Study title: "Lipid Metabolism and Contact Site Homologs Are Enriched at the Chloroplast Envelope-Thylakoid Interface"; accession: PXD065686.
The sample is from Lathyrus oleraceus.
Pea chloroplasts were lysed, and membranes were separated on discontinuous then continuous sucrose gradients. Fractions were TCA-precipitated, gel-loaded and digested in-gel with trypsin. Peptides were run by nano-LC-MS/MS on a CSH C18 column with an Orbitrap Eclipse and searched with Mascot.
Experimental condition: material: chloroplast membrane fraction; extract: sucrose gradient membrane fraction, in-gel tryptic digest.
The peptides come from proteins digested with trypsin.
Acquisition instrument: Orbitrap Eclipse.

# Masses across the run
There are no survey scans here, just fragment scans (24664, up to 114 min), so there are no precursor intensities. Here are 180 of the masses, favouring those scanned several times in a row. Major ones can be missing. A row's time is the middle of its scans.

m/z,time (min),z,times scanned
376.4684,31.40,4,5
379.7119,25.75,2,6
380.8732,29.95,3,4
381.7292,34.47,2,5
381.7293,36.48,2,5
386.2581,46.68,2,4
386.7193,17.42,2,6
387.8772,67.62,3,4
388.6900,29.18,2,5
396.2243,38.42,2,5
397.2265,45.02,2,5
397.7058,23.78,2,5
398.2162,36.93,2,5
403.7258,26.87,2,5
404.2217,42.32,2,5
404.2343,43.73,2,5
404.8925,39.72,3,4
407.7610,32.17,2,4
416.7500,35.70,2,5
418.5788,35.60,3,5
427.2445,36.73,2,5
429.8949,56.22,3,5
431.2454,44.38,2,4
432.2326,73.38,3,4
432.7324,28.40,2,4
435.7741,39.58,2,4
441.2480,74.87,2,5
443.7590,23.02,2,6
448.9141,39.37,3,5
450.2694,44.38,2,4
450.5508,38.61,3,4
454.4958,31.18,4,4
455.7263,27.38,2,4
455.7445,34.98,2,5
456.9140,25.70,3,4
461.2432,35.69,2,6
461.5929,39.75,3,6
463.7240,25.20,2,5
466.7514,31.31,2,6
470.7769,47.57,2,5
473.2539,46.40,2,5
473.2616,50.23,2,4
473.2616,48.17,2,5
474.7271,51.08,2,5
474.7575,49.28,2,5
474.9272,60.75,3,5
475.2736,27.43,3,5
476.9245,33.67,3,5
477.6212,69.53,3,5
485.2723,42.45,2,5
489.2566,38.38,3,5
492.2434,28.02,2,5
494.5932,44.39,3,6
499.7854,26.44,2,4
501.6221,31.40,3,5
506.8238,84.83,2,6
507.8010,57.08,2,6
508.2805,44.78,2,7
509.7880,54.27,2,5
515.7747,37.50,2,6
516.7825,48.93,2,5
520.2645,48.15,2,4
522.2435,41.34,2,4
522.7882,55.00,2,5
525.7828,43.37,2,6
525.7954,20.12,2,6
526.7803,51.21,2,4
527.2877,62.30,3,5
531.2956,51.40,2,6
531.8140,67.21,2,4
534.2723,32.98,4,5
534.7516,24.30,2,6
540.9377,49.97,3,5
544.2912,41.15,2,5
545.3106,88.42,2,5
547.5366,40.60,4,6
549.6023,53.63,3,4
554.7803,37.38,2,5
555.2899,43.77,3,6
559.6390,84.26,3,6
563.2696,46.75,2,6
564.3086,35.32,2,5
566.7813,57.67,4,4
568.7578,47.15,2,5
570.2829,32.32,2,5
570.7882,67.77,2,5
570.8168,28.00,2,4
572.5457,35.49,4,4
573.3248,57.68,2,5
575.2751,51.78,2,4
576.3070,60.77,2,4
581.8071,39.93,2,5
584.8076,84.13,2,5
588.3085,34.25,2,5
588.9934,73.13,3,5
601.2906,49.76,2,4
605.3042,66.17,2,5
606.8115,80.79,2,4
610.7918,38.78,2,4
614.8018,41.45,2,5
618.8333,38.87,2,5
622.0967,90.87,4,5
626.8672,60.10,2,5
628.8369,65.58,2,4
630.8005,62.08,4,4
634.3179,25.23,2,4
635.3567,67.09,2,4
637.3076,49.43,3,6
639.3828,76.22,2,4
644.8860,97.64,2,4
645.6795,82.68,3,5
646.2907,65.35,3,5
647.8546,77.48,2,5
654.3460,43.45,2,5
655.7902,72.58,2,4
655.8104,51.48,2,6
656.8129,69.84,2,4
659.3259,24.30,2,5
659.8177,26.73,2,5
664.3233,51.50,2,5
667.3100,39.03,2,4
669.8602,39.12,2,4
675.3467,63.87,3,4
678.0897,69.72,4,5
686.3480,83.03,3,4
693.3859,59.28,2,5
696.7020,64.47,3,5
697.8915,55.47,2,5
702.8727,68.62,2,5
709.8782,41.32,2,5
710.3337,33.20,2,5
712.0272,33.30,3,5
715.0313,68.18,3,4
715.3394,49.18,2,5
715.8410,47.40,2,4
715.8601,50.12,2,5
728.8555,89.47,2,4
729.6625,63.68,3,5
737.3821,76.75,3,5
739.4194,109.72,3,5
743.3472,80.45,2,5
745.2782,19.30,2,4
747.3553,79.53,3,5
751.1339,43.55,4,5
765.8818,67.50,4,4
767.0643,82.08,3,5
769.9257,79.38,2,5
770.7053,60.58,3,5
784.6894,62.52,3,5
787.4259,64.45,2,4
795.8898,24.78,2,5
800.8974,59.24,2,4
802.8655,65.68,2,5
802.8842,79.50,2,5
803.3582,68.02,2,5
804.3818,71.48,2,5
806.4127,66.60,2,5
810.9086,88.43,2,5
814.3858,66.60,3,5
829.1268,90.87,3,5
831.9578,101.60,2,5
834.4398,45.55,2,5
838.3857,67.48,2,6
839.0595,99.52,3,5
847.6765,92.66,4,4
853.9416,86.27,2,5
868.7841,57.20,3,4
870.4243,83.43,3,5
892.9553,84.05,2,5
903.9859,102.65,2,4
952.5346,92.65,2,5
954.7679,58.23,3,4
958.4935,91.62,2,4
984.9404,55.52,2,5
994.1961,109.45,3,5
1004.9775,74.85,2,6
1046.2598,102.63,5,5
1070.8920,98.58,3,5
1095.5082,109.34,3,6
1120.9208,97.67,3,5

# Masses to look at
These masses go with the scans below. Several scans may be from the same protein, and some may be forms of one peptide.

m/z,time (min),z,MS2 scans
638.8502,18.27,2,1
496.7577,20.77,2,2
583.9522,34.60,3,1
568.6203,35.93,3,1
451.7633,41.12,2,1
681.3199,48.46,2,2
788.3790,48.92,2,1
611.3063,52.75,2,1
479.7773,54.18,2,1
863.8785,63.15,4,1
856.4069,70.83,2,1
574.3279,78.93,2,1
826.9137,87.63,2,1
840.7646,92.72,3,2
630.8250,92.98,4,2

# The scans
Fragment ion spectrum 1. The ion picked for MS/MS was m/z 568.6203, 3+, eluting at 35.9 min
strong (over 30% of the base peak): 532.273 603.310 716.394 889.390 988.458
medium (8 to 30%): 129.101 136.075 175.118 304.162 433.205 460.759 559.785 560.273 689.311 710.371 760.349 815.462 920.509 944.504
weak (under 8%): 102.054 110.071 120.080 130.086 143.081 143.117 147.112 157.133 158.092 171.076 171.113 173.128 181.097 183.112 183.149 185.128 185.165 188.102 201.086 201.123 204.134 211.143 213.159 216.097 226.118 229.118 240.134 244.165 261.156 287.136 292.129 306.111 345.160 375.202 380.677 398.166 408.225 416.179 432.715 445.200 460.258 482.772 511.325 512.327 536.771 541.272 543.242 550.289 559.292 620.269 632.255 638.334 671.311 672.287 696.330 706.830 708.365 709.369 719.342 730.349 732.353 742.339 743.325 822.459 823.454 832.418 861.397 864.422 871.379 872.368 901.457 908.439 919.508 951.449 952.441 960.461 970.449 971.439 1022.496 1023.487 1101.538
Marked peaks: 175.118 is y_1 +R, 304.162 is y_2 +E, 433.205 is y_3 +E, 532.273 is y_4 +V, 603.310 is y_5 +A, 716.394 is y_6 +I, 815.462 is y_7 +V, 944.504 is y_8 +E, 560.273 is b_5, 689.311 is b_6 +E, 345.160 is b_6++, 760.349 is b_7 +A, 380.677 is b_7++, 889.390 is b_8 +E, 445.200 is b_8++, 988.458 is b_9 +V, 1101.538 is b_10 +I, 158.092 is y_1-NH3, 287.136 is y_2-NH3, 416.179 is y_3-NH3, 240.134 is b_2-H2O, 543.242 is b_5-NH3, 672.287 is b_6-NH3, 742.339 is b_7-H2O, 743.325 is b_7-NH3, 871.379 is b_8-H2O, 872.368 is b_8-NH3, 970.449 is b_9-H2O, 971.439 is b_9-NH3, 732.353 is a_7, 861.397 is a_8, 960.461 is a_9, 143.117 is internal-AV-CO, 157.133 is internal-IA-CO, 171.113 is internal-AV, 185.128 is internal-IA, 185.165 is internal-VI-CO, 188.102 is internal-TN-CO, 201.086 is internal-EA, 201.123 is internal-EV-CO, 213.159 is internal-VI, 216.097 is internal-TN, 229.118 is internal-EV, 102.054 is imm. E
Proposed peptides:
1) KESTNEAEVIAVEER [99%]
Source protein: PsbP domain-containing protein 2 (KIW84_051923, A0A9D5ABA6)

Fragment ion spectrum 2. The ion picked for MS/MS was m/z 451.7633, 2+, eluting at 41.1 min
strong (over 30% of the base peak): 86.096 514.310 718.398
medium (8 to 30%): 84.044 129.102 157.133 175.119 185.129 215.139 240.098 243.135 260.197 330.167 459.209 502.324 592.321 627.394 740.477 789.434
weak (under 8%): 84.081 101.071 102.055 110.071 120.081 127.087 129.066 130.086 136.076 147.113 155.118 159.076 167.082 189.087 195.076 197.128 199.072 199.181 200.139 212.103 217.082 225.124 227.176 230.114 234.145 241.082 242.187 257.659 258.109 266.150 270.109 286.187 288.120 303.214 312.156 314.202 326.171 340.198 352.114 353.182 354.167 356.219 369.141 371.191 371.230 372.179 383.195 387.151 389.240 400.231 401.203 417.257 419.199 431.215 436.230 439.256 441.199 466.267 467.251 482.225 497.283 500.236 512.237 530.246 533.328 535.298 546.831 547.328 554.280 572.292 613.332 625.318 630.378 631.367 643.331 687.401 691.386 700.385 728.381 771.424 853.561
Marked peaks: 147.113 is y_1 +K, 260.197 is y_2 +L, 389.240 is y_3 +E, 502.324 is y_4 +L, 631.367 is y_5 +E, 718.398 is y_6 +S, 789.434 is y_7 +A, 185.129 is b_2 +LA, 401.203 is b_4 +SE, 643.331 is b_6 +LE, 129.102 is y_1-H2O, 130.086 is y_1-NH3, 242.187 is y_2-H2O, 371.230 is y_3-H2O, 700.385 is y_6-H2O, 771.424 is y_7-H2O, 383.195 is b_4-H2O, 625.318 is b_6-H2O, 157.133 is a_2, 159.076 is internal-AS, 189.087 is internal-SE-CO, 199.072 is internal-SE-H2O, 215.139 is internal-EL-CO, 217.082 is internal-SE, 225.124 is internal-EL-H2O, 243.135 is internal-EL, 270.109 is internal-ASE-H2O, 288.120 is internal-ASE, 312.156 is internal-SEL-H2O, 330.167 is internal-SEL, 354.167 is internal-ELE-H2O, 356.219 is internal-LEL, 372.179 is internal-ELE, 459.209 is internal-SELE, 84.044 is imm. E-H2O, 84.081 is imm. K-NH3, 86.096 is imm. L/I, 102.055 is imm. E
Proposed peptides:
1) LASELELK [99%]
Source protein: Pyruvate dehydrogenase E1 component subunit alpha (KIW84_030066, A0A9D4XM73)

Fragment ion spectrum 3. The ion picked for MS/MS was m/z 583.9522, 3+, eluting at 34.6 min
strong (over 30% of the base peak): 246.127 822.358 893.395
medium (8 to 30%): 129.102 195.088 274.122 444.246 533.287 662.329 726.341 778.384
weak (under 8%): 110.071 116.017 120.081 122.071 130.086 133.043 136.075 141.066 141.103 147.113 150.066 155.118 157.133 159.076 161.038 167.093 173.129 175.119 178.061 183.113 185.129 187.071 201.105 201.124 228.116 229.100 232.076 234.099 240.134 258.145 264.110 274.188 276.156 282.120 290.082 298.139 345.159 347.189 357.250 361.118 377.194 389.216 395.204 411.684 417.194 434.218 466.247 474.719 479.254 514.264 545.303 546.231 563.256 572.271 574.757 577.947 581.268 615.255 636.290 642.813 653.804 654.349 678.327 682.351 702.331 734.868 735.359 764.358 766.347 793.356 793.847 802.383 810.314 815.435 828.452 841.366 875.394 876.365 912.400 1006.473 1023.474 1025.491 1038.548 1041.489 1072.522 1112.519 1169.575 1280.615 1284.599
Marked peaks: 147.113 is y_1 +K, 276.156 is y_2 +E, 347.189 is y_3 +A, 444.246 is y_4 +P, 828.452 is y_7 +LRD, 479.254 is y_8++ +E, 1072.522 is y_9 +D, 1169.575 is y_10 +P, 1284.599 is y_11 +D, 642.813 is y_11++, 734.868 is y_13++ +LA, 778.384 is y_14++ +S, 195.088 is b_2 +GH, 282.120 is b_3 +S, 395.204 is b_4 +L, 466.247 is b_5 +A, 581.268 is b_6 +D, 678.327 is b_7 +P, 793.356 is b_8 +D, 653.804 is b_12++, 702.331 is b_13++ +P, 129.102 is y_1-H2O, 130.086 is y_1-NH3, 258.145 is y_2-H2O, 264.110 is b_3-H2O, 377.194 is b_4-H2O, 563.256 is b_6-H2O, 167.093 is a_2, 577.947 is precursor-H2O+++, 298.139 is internal-PAE, 514.264 is internal-DELR, 726.341 is internal-PDELRD, 110.071 is imm. H
Proposed peptides:
1) GHSLADPDELRDPAEK [99%]
Source protein: Pyruvate dehydrogenase E1 component subunit alpha (KIW84_030066, A0A9D4XM73)
Looks chimeric with: C[Carbamidomethyl]IAC[Carbamidomethyl]EVC[Carbamidomethyl]VR [z=2] - 175.119 is y_1, 274.122 is b_2, 274.188 is y_2, 345.159 is b_3, 434.218 is y_3, 533.287 is y_4, 662.329 is y_5, 822.358 is y_6, 893.395 is y_7

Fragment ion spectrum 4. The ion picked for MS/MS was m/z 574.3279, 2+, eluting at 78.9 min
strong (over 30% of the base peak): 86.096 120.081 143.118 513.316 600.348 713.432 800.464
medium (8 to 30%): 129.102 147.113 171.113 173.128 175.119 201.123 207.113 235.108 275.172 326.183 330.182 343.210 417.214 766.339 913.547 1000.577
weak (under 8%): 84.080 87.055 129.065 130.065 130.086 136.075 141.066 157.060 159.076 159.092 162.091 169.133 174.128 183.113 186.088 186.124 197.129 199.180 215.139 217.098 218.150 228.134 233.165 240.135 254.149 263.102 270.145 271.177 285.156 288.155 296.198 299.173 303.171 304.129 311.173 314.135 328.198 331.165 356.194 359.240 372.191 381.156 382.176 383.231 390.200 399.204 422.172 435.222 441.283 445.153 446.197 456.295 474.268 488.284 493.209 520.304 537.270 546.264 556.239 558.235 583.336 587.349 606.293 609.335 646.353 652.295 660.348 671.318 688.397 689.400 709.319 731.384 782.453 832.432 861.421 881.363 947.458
Marked peaks: 175.119 is y_1 +R, 343.210 is y_3 +PA, 456.295 is y_4 +L, 513.316 is y_5 +G, 600.348 is y_6 +S, 713.432 is y_7 +L, 800.464 is y_8 +S, 913.547 is y_9 +I, 1000.577 is y_10 +S, 235.108 is b_2 +FS, 435.222 is b_4 +IS, 326.183 is y_3-NH3, 782.453 is y_8-H2O, 217.098 is b_2-H2O, 330.182 is b_3-H2O, 417.214 is b_4-H2O, 207.113 is a_2, 143.118 is internal-GL-CO, 171.113 is internal-GL, 173.128 is internal-SI-CO, 183.113 is internal-SI-H2O, 201.123 is internal-SI, 270.145 is internal-SIS-H2O, 288.155 is internal-SIS, 86.096 is imm. L/I, 120.081 is imm. F
Proposed peptides:
1) FSISLSGLPAR [99%]
Source protein: Peptide deformylase (KIW84_035079, A0A9D4Y5R4)

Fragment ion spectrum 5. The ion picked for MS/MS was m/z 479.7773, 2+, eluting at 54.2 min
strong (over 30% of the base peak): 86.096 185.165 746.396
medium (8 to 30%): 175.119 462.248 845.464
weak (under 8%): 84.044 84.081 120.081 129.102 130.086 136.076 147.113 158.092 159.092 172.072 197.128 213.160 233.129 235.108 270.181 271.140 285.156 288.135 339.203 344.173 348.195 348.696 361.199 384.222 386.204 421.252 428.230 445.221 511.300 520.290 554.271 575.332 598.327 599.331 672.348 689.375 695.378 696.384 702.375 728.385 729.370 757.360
Marked peaks: 175.119 is y_1 +R, 361.199 is y_2 +W, 462.248 is y_3 +T, 575.332 is y_4 +I, 689.375 is y_5 +N, 746.396 is y_6 +G, 845.464 is y_7 +V, 213.160 is b_2 +LV, 270.181 is b_3 +G, 384.222 is b_4 +N, 158.092 is y_1-NH3, 344.173 is y_2-NH3, 445.221 is y_3-NH3, 672.348 is y_5-NH3, 728.385 is y_6-H2O, 729.370 is y_6-NH3, 185.165 is a_2, 172.072 is internal-GN, 271.140 is internal-VGN, 285.156 is internal-GNI, 288.135 is internal-TW, 386.204 is internal-GNIT, 86.096 is imm. L/I, 159.092 is imm. W
Proposed peptides:
1) LVGNITWR [99%]
Source protein: Violaxanthin de-epoxidase (KIW84_030223, A0A9D4XP18)

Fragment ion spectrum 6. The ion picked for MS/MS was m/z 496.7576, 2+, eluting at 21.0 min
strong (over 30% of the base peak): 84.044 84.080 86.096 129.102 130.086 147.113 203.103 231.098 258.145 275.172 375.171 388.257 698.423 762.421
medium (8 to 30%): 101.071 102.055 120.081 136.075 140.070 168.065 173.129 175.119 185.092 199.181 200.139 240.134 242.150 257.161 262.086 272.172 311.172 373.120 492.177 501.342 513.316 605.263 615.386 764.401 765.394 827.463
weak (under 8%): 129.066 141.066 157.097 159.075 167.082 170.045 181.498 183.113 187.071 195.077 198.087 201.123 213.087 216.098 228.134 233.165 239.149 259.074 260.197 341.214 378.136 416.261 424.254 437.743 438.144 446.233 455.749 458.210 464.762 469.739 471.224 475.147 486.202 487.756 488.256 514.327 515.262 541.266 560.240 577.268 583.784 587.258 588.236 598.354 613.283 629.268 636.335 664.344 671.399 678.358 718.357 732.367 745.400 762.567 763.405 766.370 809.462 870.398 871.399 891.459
Marked peaks: 147.113 is y_1 +K, 275.172 is y_2 +Q, 388.257 is y_3 +L, 501.342 is y_4 +L, 615.386 is y_5 +N, 762.421 is y_6 +M[Oxidation], 891.459 is y_7 +E, 446.233 is y_7++, 231.098 is b_2 +TE, 378.136 is b_3 +M[Oxidation], 492.177 is b_4 +N, 605.263 is b_5 +L, 718.357 is b_6 +L, 129.102 is y_1-H2O, 130.086 is y_1-NH3, 257.161 is y_2-H2O, 258.145 is y_2-NH3, 598.354 is y_5-NH3, 698.423 is y_6-CH4SO, 745.400 is y_6-NH3, 827.463 is y_7-CH4SO, 213.087 is b_2-H2O, 475.147 is b_4-NH3, 541.266 is b_5-CH4SO, 587.258 is b_5-H2O, 588.236 is b_5-NH3, 203.103 is a_2, 577.268 is a_5, 464.762 is precursor-CH4SO++, 487.756 is precursor-H2O++, 200.139 is internal-NL-CO, 228.134 is internal-NL, 242.150 is internal-LQ, 262.086 is internal-M[Oxidation]N, 375.171 is internal-M[Oxidation]NL, 488.256 is internal-M[Oxidation]NLL, 84.044 is imm. E-H2O, 84.080 is imm. K-NH3, 86.096 is imm. L/I, 101.071 is imm. Q, 102.055 is imm. E
Proposed peptides:
1) TEM[Oxidation]NLLQK [99%]
Source protein: Violaxanthin de-epoxidase (KIW84_030223, A0A9D4XP18)

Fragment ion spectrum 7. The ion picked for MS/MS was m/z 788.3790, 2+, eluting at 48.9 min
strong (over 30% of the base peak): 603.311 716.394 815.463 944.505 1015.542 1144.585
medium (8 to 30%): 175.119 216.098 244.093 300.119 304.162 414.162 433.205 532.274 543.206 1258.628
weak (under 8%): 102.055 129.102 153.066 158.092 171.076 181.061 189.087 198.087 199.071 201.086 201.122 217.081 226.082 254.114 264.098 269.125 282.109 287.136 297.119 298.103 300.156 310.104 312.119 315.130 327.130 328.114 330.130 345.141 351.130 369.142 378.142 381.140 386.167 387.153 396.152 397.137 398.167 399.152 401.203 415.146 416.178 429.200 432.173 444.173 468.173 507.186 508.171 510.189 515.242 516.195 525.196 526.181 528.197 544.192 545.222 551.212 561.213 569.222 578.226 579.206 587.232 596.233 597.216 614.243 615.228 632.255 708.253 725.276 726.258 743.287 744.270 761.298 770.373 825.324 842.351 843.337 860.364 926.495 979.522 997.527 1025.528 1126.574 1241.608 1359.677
Against scan 1, the neutral mass is about 128.10 Da lighter. Shared peaks include scan 1's y_1, y_2, y_3, y_4, y_5, y_6, y_7 and y_8. Moved by the same mass: scan 1's b_5 to 432.173 (b_4 here), b_6 to 561.213 (b_5 here), b_7 to 632.255 (b_6 here), b_8 to 761.298 (b_7 here), b_9 to 860.364 (b_8 here).
Marked peaks: 175.119 is y_1 +R, 304.162 is y_2 +E, 433.205 is y_3 +E, 532.274 is y_4 +V, 603.311 is y_5 +A, 716.394 is y_6 +I, 815.463 is y_7 +V, 944.505 is y_8 +E, 1015.542 is y_9 +A, 1144.585 is y_10 +E, 1258.628 is y_11 +N, 1359.677 is y_12 +T, 217.081 is b_2 +ES, 432.173 is b_4 +TN, 561.213 is b_5 +E, 632.255 is b_6 +A, 761.298 is b_7 +E, 860.364 is b_8 +V, 158.092 is y_1-NH3, 287.136 is y_2-NH3, 416.178 is y_3-NH3, 515.242 is y_4-NH3, 926.495 is y_8-H2O, 997.527 is y_9-H2O, 1126.574 is y_10-H2O, 1241.608 is y_11-NH3, 199.071 is b_2-H2O, 300.119 is b_3-H2O, 414.162 is b_4-H2O, 415.146 is b_4-NH3, 543.206 is b_5-H2O, 544.192 is b_5-NH3, 614.243 is b_6-H2O, 615.228 is b_6-NH3, 743.287 is b_7-H2O, 744.270 is b_7-NH3, 842.351 is b_8-H2O, 843.337 is b_8-NH3, 102.055 is a_1, 189.087 is a_2, 198.087 is internal-TN-H2O, 201.086 is internal-EA, 216.098 is internal-TN, 226.082 is internal-NE-H2O, 244.093 is internal-NE, 297.119 is internal-NEA-H2O, 300.156 is internal-AEV, 312.119 is internal-EAE-H2O, 315.130 is internal-NEA, 327.130 is internal-TNE-H2O, 330.130 is internal-EAE, 345.141 is internal-TNE, 429.200 is internal-EAEV, 444.173 is internal-NEAE
Proposed peptides:
1) ESTNEAEVIAVEER [99%]
Source protein: PsbP domain-containing protein 2 (KIW84_051923, A0A9D5ABA6)

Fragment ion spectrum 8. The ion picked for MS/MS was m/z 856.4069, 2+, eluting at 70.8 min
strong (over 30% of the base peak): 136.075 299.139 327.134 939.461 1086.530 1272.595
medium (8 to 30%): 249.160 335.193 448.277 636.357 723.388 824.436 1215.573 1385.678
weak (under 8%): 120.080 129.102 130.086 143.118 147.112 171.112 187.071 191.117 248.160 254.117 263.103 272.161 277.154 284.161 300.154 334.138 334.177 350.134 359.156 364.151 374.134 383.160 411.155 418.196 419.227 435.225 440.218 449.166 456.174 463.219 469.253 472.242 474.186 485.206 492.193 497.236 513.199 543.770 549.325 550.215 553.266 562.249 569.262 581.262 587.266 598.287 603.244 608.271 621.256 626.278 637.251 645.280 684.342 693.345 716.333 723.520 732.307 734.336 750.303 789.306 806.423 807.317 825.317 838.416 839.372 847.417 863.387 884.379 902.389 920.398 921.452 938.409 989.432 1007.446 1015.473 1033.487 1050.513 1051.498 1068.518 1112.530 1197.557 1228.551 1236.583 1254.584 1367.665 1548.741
Marked peaks: 147.112 is y_1 +K, 248.160 is y_2 +T, 335.193 is y_3 +S, 448.277 is y_4 +I, 549.325 is y_5 +T, 636.357 is y_6 +S, 723.388 is y_7 +S, 824.436 is y_8 +T, 939.461 is y_9 +D, 1086.530 is y_10 +F, 543.770 is y_10++, 1215.573 is y_11 +E, 1272.595 is y_12 +G, 1385.678 is y_13 +I, 693.345 is y_13++, 1548.741 is y_14 +Y, 327.134 is b_2 +YY, 440.218 is b_3 +I, 497.236 is b_4 +G, 626.278 is b_5 +E, 989.432 is b_8 +FDT, 129.102 is y_1-H2O, 130.086 is y_1-NH3, 806.423 is y_8-H2O, 921.452 is y_9-H2O, 1068.518 is y_10-H2O, 1197.557 is y_11-H2O, 1254.584 is y_12-H2O, 1367.665 is y_13-H2O, 684.342 is y_13-H2O++, 608.271 is b_5-H2O, 299.139 is a_2, 598.287 is a_5, 143.118 is internal-IG-CO, 171.112 is internal-IG, 187.071 is internal-GE, 249.160 is internal-YI-CO, 263.103 is internal-FD, 277.154 is internal-YI, 300.154 is internal-IGE, 334.138 is internal-GEF, 334.177 is internal-YIG, 364.151 is internal-FDT, 449.166 is internal-GEFD, 463.219 is internal-YIGE, 120.080 is imm. F, 136.075 is imm. Y
Proposed peptides:
1) YYIGEFDTSSTISTK [99%]
Source protein: Cytochrome b5 heme-binding domain-containing protein (KIW84_023866, A0A9D5B8L1)

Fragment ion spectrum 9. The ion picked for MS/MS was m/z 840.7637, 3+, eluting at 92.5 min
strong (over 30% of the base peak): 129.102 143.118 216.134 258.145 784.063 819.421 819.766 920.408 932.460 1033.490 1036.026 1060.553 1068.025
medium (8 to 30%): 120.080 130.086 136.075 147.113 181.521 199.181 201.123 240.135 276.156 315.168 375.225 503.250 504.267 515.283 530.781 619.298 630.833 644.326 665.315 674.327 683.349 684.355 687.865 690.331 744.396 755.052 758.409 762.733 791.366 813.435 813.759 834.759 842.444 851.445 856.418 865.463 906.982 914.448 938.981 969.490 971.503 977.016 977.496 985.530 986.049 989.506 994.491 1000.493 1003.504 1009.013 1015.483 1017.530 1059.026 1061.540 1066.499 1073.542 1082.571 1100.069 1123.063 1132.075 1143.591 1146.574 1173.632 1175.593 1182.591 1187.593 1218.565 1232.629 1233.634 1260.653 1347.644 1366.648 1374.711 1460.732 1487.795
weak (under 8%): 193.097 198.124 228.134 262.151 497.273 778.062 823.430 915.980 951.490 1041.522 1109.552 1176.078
Marked peaks: 147.113 is y_1 +K, 276.156 is y_2 +E, 375.225 is y_3 +V, 504.267 is y_4 +E, 619.298 is y_5 +D, 690.331 is y_6 +A, 932.460 is y_8 +LE, 1060.553 is y_9 +K, 530.781 is y_9++, 1173.632 is y_10 +L, 630.833 is y_11++ +S, 1374.711 is y_12 +N, 687.865 is y_12++, 1487.795 is y_13 +L, 744.396 is y_13++, 865.463 is y_15++ +EI, 938.981 is y_16++ +M[Oxidation], 1003.504 is y_17++ +E, 1068.025 is y_18++ +E, 1132.075 is y_19++ +K, 755.052 is y_19+++, 1175.593 is y_20++ +S, 784.063 is y_20+++, 258.145 is b_3 +GLS, 515.283 is b_5 +KE, 644.326 is b_6 +E, 791.366 is b_7 +M[Oxidation], 920.408 is b_8 +E, 1033.490 is b_9 +I, 1146.574 is b_10 +L, 1347.644 is b_12 +NS, 674.327 is b_12++, 1460.732 is b_13 +L, 915.980 is b_16++ +KLE, 951.490 is b_17++ +A, 1009.013 is b_18++ +D, 1073.542 is b_19++ +E, 1123.063 is b_20++ +V, 1187.593 is b_21++ +E, 129.102 is y_1-H2O, 130.086 is y_1-NH3, 914.448 is y_8-H2O, 971.503 is y_17-CH4SO++, 994.491 is y_17-H2O++, 1036.026 is y_18-CH4SO++, 1059.026 is y_18-H2O++, 1100.069 is y_19-CH4SO++, 1143.591 is y_20-CH4SO++, 240.135 is b_3-H2O, 497.273 is b_5-H2O, 969.490 is b_9-CH4SO, 1015.483 is b_9-H2O, 1082.571 is b_10-CH4SO, 665.315 is b_12-H2O++, 906.982 is b_16-H2O++, 1000.493 is b_18-NH3++, 143.118 is a_2, 834.759 is precursor-H2O+++, 198.124 is internal-SK-H2O, 201.123 is internal-LS, 216.134 is internal-SK, 228.134 is internal-LN, 315.168 is internal-LNS
Proposed peptides:
1) GLSKEEM[Oxidation]EILNSLKLEADEVEK [99%]
Source protein: Violaxanthin de-epoxidase (KIW84_030223, A0A9D4XP18)

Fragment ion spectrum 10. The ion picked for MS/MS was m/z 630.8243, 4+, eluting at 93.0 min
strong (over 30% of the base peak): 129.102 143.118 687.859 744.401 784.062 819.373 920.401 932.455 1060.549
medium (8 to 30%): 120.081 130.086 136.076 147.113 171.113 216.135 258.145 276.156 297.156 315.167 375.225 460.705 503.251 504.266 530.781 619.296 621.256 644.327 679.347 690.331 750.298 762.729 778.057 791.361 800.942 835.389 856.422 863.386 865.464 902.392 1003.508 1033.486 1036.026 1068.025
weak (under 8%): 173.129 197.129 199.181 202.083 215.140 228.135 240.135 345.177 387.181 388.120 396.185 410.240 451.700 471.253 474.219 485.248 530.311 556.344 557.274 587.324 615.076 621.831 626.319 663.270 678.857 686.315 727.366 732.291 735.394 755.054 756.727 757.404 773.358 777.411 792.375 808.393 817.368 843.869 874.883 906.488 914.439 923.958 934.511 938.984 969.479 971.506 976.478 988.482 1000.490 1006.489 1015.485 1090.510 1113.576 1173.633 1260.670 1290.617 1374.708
The same neutral mass as scan 9, at another charge. The peaks in common include scan 9's y_12++, y_13++, y_15++, y_16++, y_17++, y_18++, y_19+++ and y_20+++.
Marked peaks: 147.113 is y_1 +K, 276.156 is y_2 +E, 375.225 is y_3 +V, 504.266 is y_4 +E, 619.296 is y_5 +D, 690.331 is y_6 +A, 819.373 is y_7 +E, 932.455 is y_8 +L, 1060.549 is y_9 +K, 530.781 is y_9++, 1173.633 is y_10 +L, 587.324 is y_10++, 1260.670 is y_11 +S, 1374.708 is y_12 +N, 687.859 is y_12++, 744.401 is y_13++ +L, 800.942 is y_14++ +I, 865.464 is y_15++ +E, 938.984 is y_16++ +M[Oxidation], 626.319 is y_16+++, 1003.508 is y_17++ +E, 1068.025 is y_18++ +E, 755.054 is y_19+++ +K, 784.062 is y_20+++ +S, 171.113 is b_2 +GL, 258.145 is b_3 +S, 644.327 is b_6 +KEE, 791.361 is b_7 +M[Oxidation], 396.185 is b_7++, 920.401 is b_8 +E, 460.705 is b_8++, 1033.486 is b_9 +I, 129.102 is y_1-H2O, 130.086 is y_1-NH3, 914.439 is y_8-H2O, 621.831 is y_11-H2O++, 678.857 is y_12-H2O++, 679.347 is y_12-NH3++, 735.394 is y_13-H2O++, 971.506 is y_17-CH4SO++, 1036.026 is y_18-CH4SO++, 240.135 is b_3-H2O, 727.366 is b_7-CH4SO, 773.358 is b_7-H2O, 387.181 is b_7-H2O++, 902.392 is b_8-H2O, 451.700 is b_8-H2O++, 1015.485 is b_9-H2O, 1000.490 is b_18-NH3++, 143.118 is a_2, 202.083 is internal-NS, 216.135 is internal-SK, 228.135 is internal-LN, 297.156 is internal-LNS-H2O, 315.167 is internal-LNS, 345.177 is internal-SKE, 474.219 is internal-SKEE, 503.251 is internal-M[Oxidation]EIL
Proposed peptides:
1) GLSKEEM[Oxidation]EILNSLKLEADEVEK [99%]
Source protein: Violaxanthin de-epoxidase (KIW84_030223, A0A9D4XP18)

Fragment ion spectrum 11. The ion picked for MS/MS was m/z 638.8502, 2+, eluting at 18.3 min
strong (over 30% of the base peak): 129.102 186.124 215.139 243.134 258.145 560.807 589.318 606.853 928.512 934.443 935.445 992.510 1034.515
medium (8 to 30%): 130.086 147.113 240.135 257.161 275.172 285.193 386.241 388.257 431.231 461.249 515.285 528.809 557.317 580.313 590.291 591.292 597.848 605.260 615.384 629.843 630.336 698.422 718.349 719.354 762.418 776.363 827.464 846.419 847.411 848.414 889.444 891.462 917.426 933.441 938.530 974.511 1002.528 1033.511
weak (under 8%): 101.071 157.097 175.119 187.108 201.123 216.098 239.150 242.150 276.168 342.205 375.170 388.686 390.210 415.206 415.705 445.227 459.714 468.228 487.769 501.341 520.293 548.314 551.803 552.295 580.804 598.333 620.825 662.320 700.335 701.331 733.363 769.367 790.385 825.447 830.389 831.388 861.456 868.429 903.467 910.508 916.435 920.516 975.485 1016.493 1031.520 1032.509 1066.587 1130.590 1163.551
Against scan 6, the neutral mass is about 284.19 Da heavier. The peaks in common include scan 6's y_1, y_2, y_3, y_4, y_5, y_6 and y_7. Moved by the same mass: scan 6's b_2 to 515.285 (b_5 here), b_3 to 662.320 (b_6 here), b_4 to 776.363 (b_7 here), b_5 to 889.444 (b_8 here), b_6 to 1002.528 (b_9 here).
Marked peaks: 147.113 is y_1 +K, 275.172 is y_2 +Q, 388.257 is y_3 +L, 501.341 is y_4 +L, 615.384 is y_5 +N, 762.418 is y_6 +M[Oxidation], 891.462 is y_7 +E, 992.510 is y_8 +T, 560.807 is y_9++ +K, 589.318 is y_10++ +G, 157.097 is b_2 +VG, 285.193 is b_3 +K, 386.241 is b_4 +T, 515.285 is b_5 +E, 258.145 is b_5++, 662.320 is b_6 +M[Oxidation], 776.363 is b_7 +N, 388.686 is b_7++, 889.444 is b_8 +L, 445.227 is b_8++, 1002.528 is b_9 +L, 1130.590 is b_10 +Q, 130.086 is y_1-NH3, 257.161 is y_2-H2O, 698.422 is y_6-CH4SO, 827.464 is y_7-CH4SO, 928.512 is y_8-CH4SO, 975.485 is y_8-NH3, 528.809 is y_9-CH4SO++, 551.803 is y_9-H2O++, 552.295 is y_9-NH3++, 557.317 is y_10-CH4SO++, 580.313 is y_10-H2O++, 580.804 is y_10-NH3++, 825.447 is b_8-CH4SO, 938.530 is b_9-CH4SO, 1066.587 is b_10-CH4SO, 129.102 is a_2, 861.456 is a_8, 606.853 is precursor-CH4SO++, 629.843 is precursor-H2O++, 630.336 is precursor-NH3++, 186.124 is internal-GK, 242.150 is internal-LQ, 375.170 is internal-M[Oxidation]NL, 101.071 is imm. Q
Proposed peptides:
1) VGKTEM[Oxidation]NLLQK [99%]
Source protein: Violaxanthin de-epoxidase (KIW84_030223, A0A9D4XP18)
Looks chimeric with: LEVSQQEANTR [z=2] - 175.119 is y_1, 243.134 is b_2, 276.168 is y_2, 342.205 is b_3, 390.210 is y_3, 461.249 is y_4, 590.291 is y_5, 718.349 is y_6, 933.441 is y_8, 1032.509 is y_9

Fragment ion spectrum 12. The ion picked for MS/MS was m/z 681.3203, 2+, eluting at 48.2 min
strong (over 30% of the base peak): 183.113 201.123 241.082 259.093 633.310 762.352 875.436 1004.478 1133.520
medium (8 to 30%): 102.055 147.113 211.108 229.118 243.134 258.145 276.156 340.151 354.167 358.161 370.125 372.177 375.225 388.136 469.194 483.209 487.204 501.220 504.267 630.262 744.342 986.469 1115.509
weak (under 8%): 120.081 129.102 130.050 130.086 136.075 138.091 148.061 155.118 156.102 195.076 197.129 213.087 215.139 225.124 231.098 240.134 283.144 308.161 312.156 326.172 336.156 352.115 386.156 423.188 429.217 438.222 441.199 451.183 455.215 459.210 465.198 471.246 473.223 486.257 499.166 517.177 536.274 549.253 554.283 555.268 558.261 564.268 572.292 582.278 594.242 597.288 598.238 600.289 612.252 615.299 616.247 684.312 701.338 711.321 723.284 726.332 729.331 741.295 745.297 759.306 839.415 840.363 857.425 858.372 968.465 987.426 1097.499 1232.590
Marked peaks: 147.113 is y_1 +K, 276.156 is y_2 +E, 375.225 is y_3 +V, 504.267 is y_4 +E, 633.310 is y_5 +E, 762.352 is y_6 +E, 875.436 is y_7 +L, 438.222 is y_7++, 1004.478 is y_8 +E, 1133.520 is y_9 +E, 1232.590 is y_10 +V, 229.118 is b_2 +EV, 358.161 is b_3 +E, 487.204 is b_4 +E, 600.289 is b_5 +L, 729.331 is b_6 +E, 858.372 is b_7 +E, 129.102 is y_1-H2O, 130.086 is y_1-NH3, 258.145 is y_2-H2O, 486.257 is y_4-H2O, 615.299 is y_5-H2O, 744.342 is y_6-H2O, 857.425 is y_7-H2O, 429.217 is y_7-H2O++, 986.469 is y_8-H2O, 1115.509 is y_9-H2O, 558.261 is y_9-H2O++, 211.108 is b_2-H2O, 340.151 is b_3-H2O, 469.194 is b_4-H2O, 582.278 is b_5-H2O, 711.321 is b_6-H2O, 840.363 is b_7-H2O, 102.055 is a_1, 201.123 is a_2, 459.210 is a_4, 572.292 is a_5, 701.338 is a_6, 215.139 is internal-EL-CO, 225.124 is internal-EL-H2O, 231.098 is internal-EE-CO, 241.082 is internal-EE-H2O, 243.134 is internal-EL, 259.093 is internal-EE, 354.167 is internal-EEL-H2O, 370.125 is internal-EEE-H2O, 372.177 is internal-EEL, 388.136 is internal-EEE, 471.246 is internal-VEEL, 501.220 is internal-EELE
Proposed peptides:
1) EVEELEEEVEK [99%]
Source protein: Violaxanthin de-epoxidase (KIW84_030223, A0A9D4XP18)

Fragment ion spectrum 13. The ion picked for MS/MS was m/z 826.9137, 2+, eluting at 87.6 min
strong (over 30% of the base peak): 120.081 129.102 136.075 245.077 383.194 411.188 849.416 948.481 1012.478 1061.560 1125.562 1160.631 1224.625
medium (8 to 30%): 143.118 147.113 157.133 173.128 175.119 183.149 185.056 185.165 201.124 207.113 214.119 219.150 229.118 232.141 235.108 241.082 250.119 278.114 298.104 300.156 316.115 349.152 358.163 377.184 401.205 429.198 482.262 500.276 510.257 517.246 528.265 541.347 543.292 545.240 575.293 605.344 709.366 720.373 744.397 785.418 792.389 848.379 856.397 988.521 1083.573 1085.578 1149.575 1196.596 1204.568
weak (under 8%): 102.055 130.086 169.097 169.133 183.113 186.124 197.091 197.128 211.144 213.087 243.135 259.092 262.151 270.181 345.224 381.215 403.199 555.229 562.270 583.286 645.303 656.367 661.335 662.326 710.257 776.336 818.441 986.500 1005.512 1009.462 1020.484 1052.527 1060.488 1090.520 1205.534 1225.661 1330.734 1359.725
Marked peaks: 175.119 is y_1 +R, 232.141 is y_2 +G, 345.224 is y_3 +L, 605.344 is y_5 +M[Oxidation]I, 720.373 is y_6 +D, 849.416 is y_7 +E, 1012.478 is y_8 +Y, 1125.562 is y_9 +I, 1224.625 is y_10 +V, 259.092 is b_2 +EE, 316.115 is b_3 +G, 429.198 is b_4 +L, 528.265 is b_5 +V, 541.347 is y_5-CH4SO, 785.418 is y_7-CH4SO, 948.481 is y_8-CH4SO, 1061.560 is y_9-CH4SO, 1160.631 is y_10-CH4SO, 1330.734 is y_12-CH4SO, 241.082 is b_2-H2O, 298.104 is b_3-H2O, 411.188 is b_4-H2O, 510.257 is b_5-H2O, 102.055 is a_1, 401.205 is a_4, 270.181 is internal-GLV, 300.156 is internal-EGL, 136.075 is imm. Y
Proposed peptides:
1) EEGLVIYEDM[Oxidation]ILGR [99%]
Source protein: Pyruvate dehydrogenase E1 component subunit alpha (KIW84_030066, A0A9D4XM73)

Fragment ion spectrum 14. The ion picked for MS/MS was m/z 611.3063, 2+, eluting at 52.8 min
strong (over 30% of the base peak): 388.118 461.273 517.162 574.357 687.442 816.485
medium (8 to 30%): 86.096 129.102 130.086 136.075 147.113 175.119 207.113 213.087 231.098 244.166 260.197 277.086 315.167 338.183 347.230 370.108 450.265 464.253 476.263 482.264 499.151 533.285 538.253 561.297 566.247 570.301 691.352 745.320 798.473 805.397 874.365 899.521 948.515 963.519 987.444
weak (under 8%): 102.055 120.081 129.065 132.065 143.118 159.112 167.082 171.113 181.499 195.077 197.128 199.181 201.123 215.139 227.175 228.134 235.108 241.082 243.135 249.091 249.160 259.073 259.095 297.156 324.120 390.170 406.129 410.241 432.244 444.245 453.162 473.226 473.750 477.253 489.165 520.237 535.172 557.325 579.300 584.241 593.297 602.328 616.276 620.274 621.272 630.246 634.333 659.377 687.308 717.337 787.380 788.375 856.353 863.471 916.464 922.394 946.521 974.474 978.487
Marked peaks: 147.113 is y_1 +K, 260.197 is y_2 +L, 347.230 is y_3 +S, 461.273 is y_4 +N, 574.357 is y_5 +L, 687.442 is y_6 +I, 816.485 is y_7 +E, 963.519 is y_8 +M[Oxidation], 482.264 is y_8++, 259.095 is b_2 +EE, 406.129 is b_3 +M[Oxidation], 535.172 is b_4 +E, 129.102 is y_1-H2O, 130.086 is y_1-NH3, 444.245 is y_4-NH3, 557.325 is y_5-NH3, 798.473 is y_7-H2O, 899.521 is y_8-CH4SO, 450.265 is y_8-CH4SO++, 473.750 is y_8-NH3++, 241.082 is b_2-H2O, 388.118 is b_3-H2O, 517.162 is b_4-H2O, 630.246 is b_5-H2O, 102.055 is a_1, 231.098 is a_2, 199.181 is internal-IL-CO, 201.123 is internal-SL, 215.139 is internal-EI-CO, 227.175 is internal-IL, 228.134 is internal-LN, 243.135 is internal-EI, 249.091 is internal-EM[Oxidation]-CO, 277.086 is internal-EM[Oxidation], 297.156 is internal-LNS-H2O, 315.167 is internal-LNS, 390.170 is internal-M[Oxidation]EI, 86.096 is imm. L/I
Proposed peptides:
1) EEM[Oxidation]EILNSLK [99%]
Source protein: Violaxanthin de-epoxidase (KIW84_030223, A0A9D4XP18)

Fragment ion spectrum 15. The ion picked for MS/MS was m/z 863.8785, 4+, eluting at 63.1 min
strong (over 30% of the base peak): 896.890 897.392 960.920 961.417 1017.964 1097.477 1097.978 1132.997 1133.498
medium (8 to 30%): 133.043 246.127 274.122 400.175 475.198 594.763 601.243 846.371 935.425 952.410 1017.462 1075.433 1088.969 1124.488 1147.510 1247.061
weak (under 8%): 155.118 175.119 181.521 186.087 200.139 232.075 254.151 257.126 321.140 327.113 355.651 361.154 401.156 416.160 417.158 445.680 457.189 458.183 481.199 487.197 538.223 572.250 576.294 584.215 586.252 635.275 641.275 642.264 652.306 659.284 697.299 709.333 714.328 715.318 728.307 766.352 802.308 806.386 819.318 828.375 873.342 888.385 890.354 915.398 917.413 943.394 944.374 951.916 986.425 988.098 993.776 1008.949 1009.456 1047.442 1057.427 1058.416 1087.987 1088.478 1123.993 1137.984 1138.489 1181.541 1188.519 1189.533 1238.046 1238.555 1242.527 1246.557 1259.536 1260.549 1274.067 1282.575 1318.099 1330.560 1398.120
Marked peaks: 175.119 is y_1 +R, 576.294 is y_4 +C[Carbamidomethyl]QI, 806.386 is y_6 +TE, 935.425 is y_7 +E, 1147.510 is y_9 +PD, 652.306 is y_10++ +R, 709.333 is y_11++ +N, 766.352 is y_12++ +N, 846.371 is y_13++ +C[Carbamidomethyl], 896.890 is y_14++ +T, 960.920 is y_15++ +Q, 1017.462 is y_16++ +L, 1097.477 is y_17++ +C[Carbamidomethyl], 1132.997 is y_18++ +A, 1189.533 is y_19++ +I, 1246.557 is y_20++ +N, 274.122 is b_2 +C[Carbamidomethyl]L, 361.154 is b_3 +S, 475.198 is b_4 +N, 572.250 is b_5 +P, 659.284 is b_6 +S, 819.318 is b_7 +C[Carbamidomethyl], 890.354 is b_8 +A, 1075.433 is b_10 +AN, 1188.519 is b_11 +I, 917.413 is y_7-H2O, 888.385 is y_14-NH3++, 951.916 is y_15-H2O++, 952.410 is y_15-NH3++, 1008.949 is y_16-NH3++, 1088.478 is y_17-H2O++, 1088.969 is y_17-NH3++, 1123.993 is y_18-H2O++, 1124.488 is y_18-NH3++, 1238.046 is y_20-NH3++, 457.189 is b_4-H2O, 641.275 is b_6-H2O, 642.264 is b_6-NH3, 944.374 is b_9-NH3, 1057.427 is b_10-H2O, 1058.416 is b_10-NH3, 1242.527 is b_12-NH3, 133.043 is a_1, 246.127 is a_2, 1047.442 is a_10, 186.087 is internal-AN, 232.075 is internal-C[Carbamidomethyl]A, 257.126 is internal-AAN, 416.160 is internal-PSC[Carbamidomethyl]A, 417.158 is internal-C[Carbamidomethyl]AAN, 487.197 is internal-PSC[Carbamidomethyl]AA, 601.243 is internal-PSC[Carbamidomethyl]AAN, 897.392 is y_14++ isotope, 961.417 is y_15++ isotope, 1009.456 is y_16-NH3++ isotope, 1017.964 is y_16++ isotope, 1097.978 is y_17++ isotope, 1133.498 is y_18++ isotope, 1238.555 is y_20-NH3++ isotope, 1247.061 is y_20++ isotope
Proposed peptides:
1) C[Carbamidomethyl]LSNPSC[Carbamidomethyl]AANIAC[Carbamidomethyl]LQTC[Carbamidomethyl]NNRPDETEC[Carbamidomethyl]QIR [99%]
Source protein: Violaxanthin de-epoxidase (KIW84_030223, A0A9D4XP18)

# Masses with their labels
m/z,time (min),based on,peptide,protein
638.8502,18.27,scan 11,VGKTEM[Oxidation]NLLQK,Violaxanthin de-epoxidase (A0A9D4XP18)
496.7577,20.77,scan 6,TEM[Oxidation]NLLQK,Violaxanthin de-epoxidase (A0A9D4XP18)
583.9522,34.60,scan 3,GHSLADPDELRDPAEK,Pyruvate dehydrogenase E1 component subunit alpha (A0A9D4XM73)
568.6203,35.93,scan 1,KESTNEAEVIAVEER,PsbP domain-containing protein 2 (A0A9D5ABA6)
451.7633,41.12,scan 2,LASELELK,Pyruvate dehydrogenase E1 component subunit alpha (A0A9D4XM73)
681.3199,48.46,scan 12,EVEELEEEVEK,Violaxanthin de-epoxidase (A0A9D4XP18)
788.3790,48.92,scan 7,ESTNEAEVIAVEER,PsbP domain-containing protein 2 (A0A9D5ABA6)
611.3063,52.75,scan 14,EEM[Oxidation]EILNSLK,Violaxanthin de-epoxidase (A0A9D4XP18)
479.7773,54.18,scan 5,LVGNITWR,Violaxanthin de-epoxidase (A0A9D4XP18)
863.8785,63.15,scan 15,C[Carbamidomethyl]LSNPSC[Carbamidomethyl]AANIAC[Carbamidomethyl]LQTC[Carbamidomethyl]NNRPDETEC[Carbamidomethyl]QIR,Violaxanthin de-epoxidase (A0A9D4XP18)
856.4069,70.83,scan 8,YYIGEFDTSSTISTK,Cytochrome b5 heme-binding domain-containing protein (A0A9D5B8L1)
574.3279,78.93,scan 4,FSISLSGLPAR,Peptide deformylase (A0A9D4Y5R4)
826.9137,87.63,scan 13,EEGLVIYEDM[Oxidation]ILGR,Pyruvate dehydrogenase E1 component subunit alpha (A0A9D4XM73)
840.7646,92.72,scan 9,GLSKEEM[Oxidation]EILNSLKLEADEVEK,Violaxanthin de-epoxidase (A0A9D4XP18)
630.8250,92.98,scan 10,GLSKEEM[Oxidation]EILNSLKLEADEVEK,Violaxanthin de-epoxidase (A0A9D4XP18)

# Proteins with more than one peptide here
- Scans 1 and 7: 2 peptides of PsbP domain-containing protein 2 (KIW84_051923, A0A9D5ABA6). These scans cover residues 155-169 of its 239 residues.
- Scans 2, 3 and 13: 3 peptides of Pyruvate dehydrogenase E1 component subunit alpha (KIW84_030066, A0A9D4XM73). These scans cover residues 75-88, 318-333 and 354-361 of its 422 residues.
- Scans 5, 6, 9, 10, 11, 12, 14 and 15: 7 peptides of Violaxanthin de-epoxidase (KIW84_030223, A0A9D4XP18). These scans cover residues 144-172, 253-260, 395-416 and 434-455 of its 467 residues.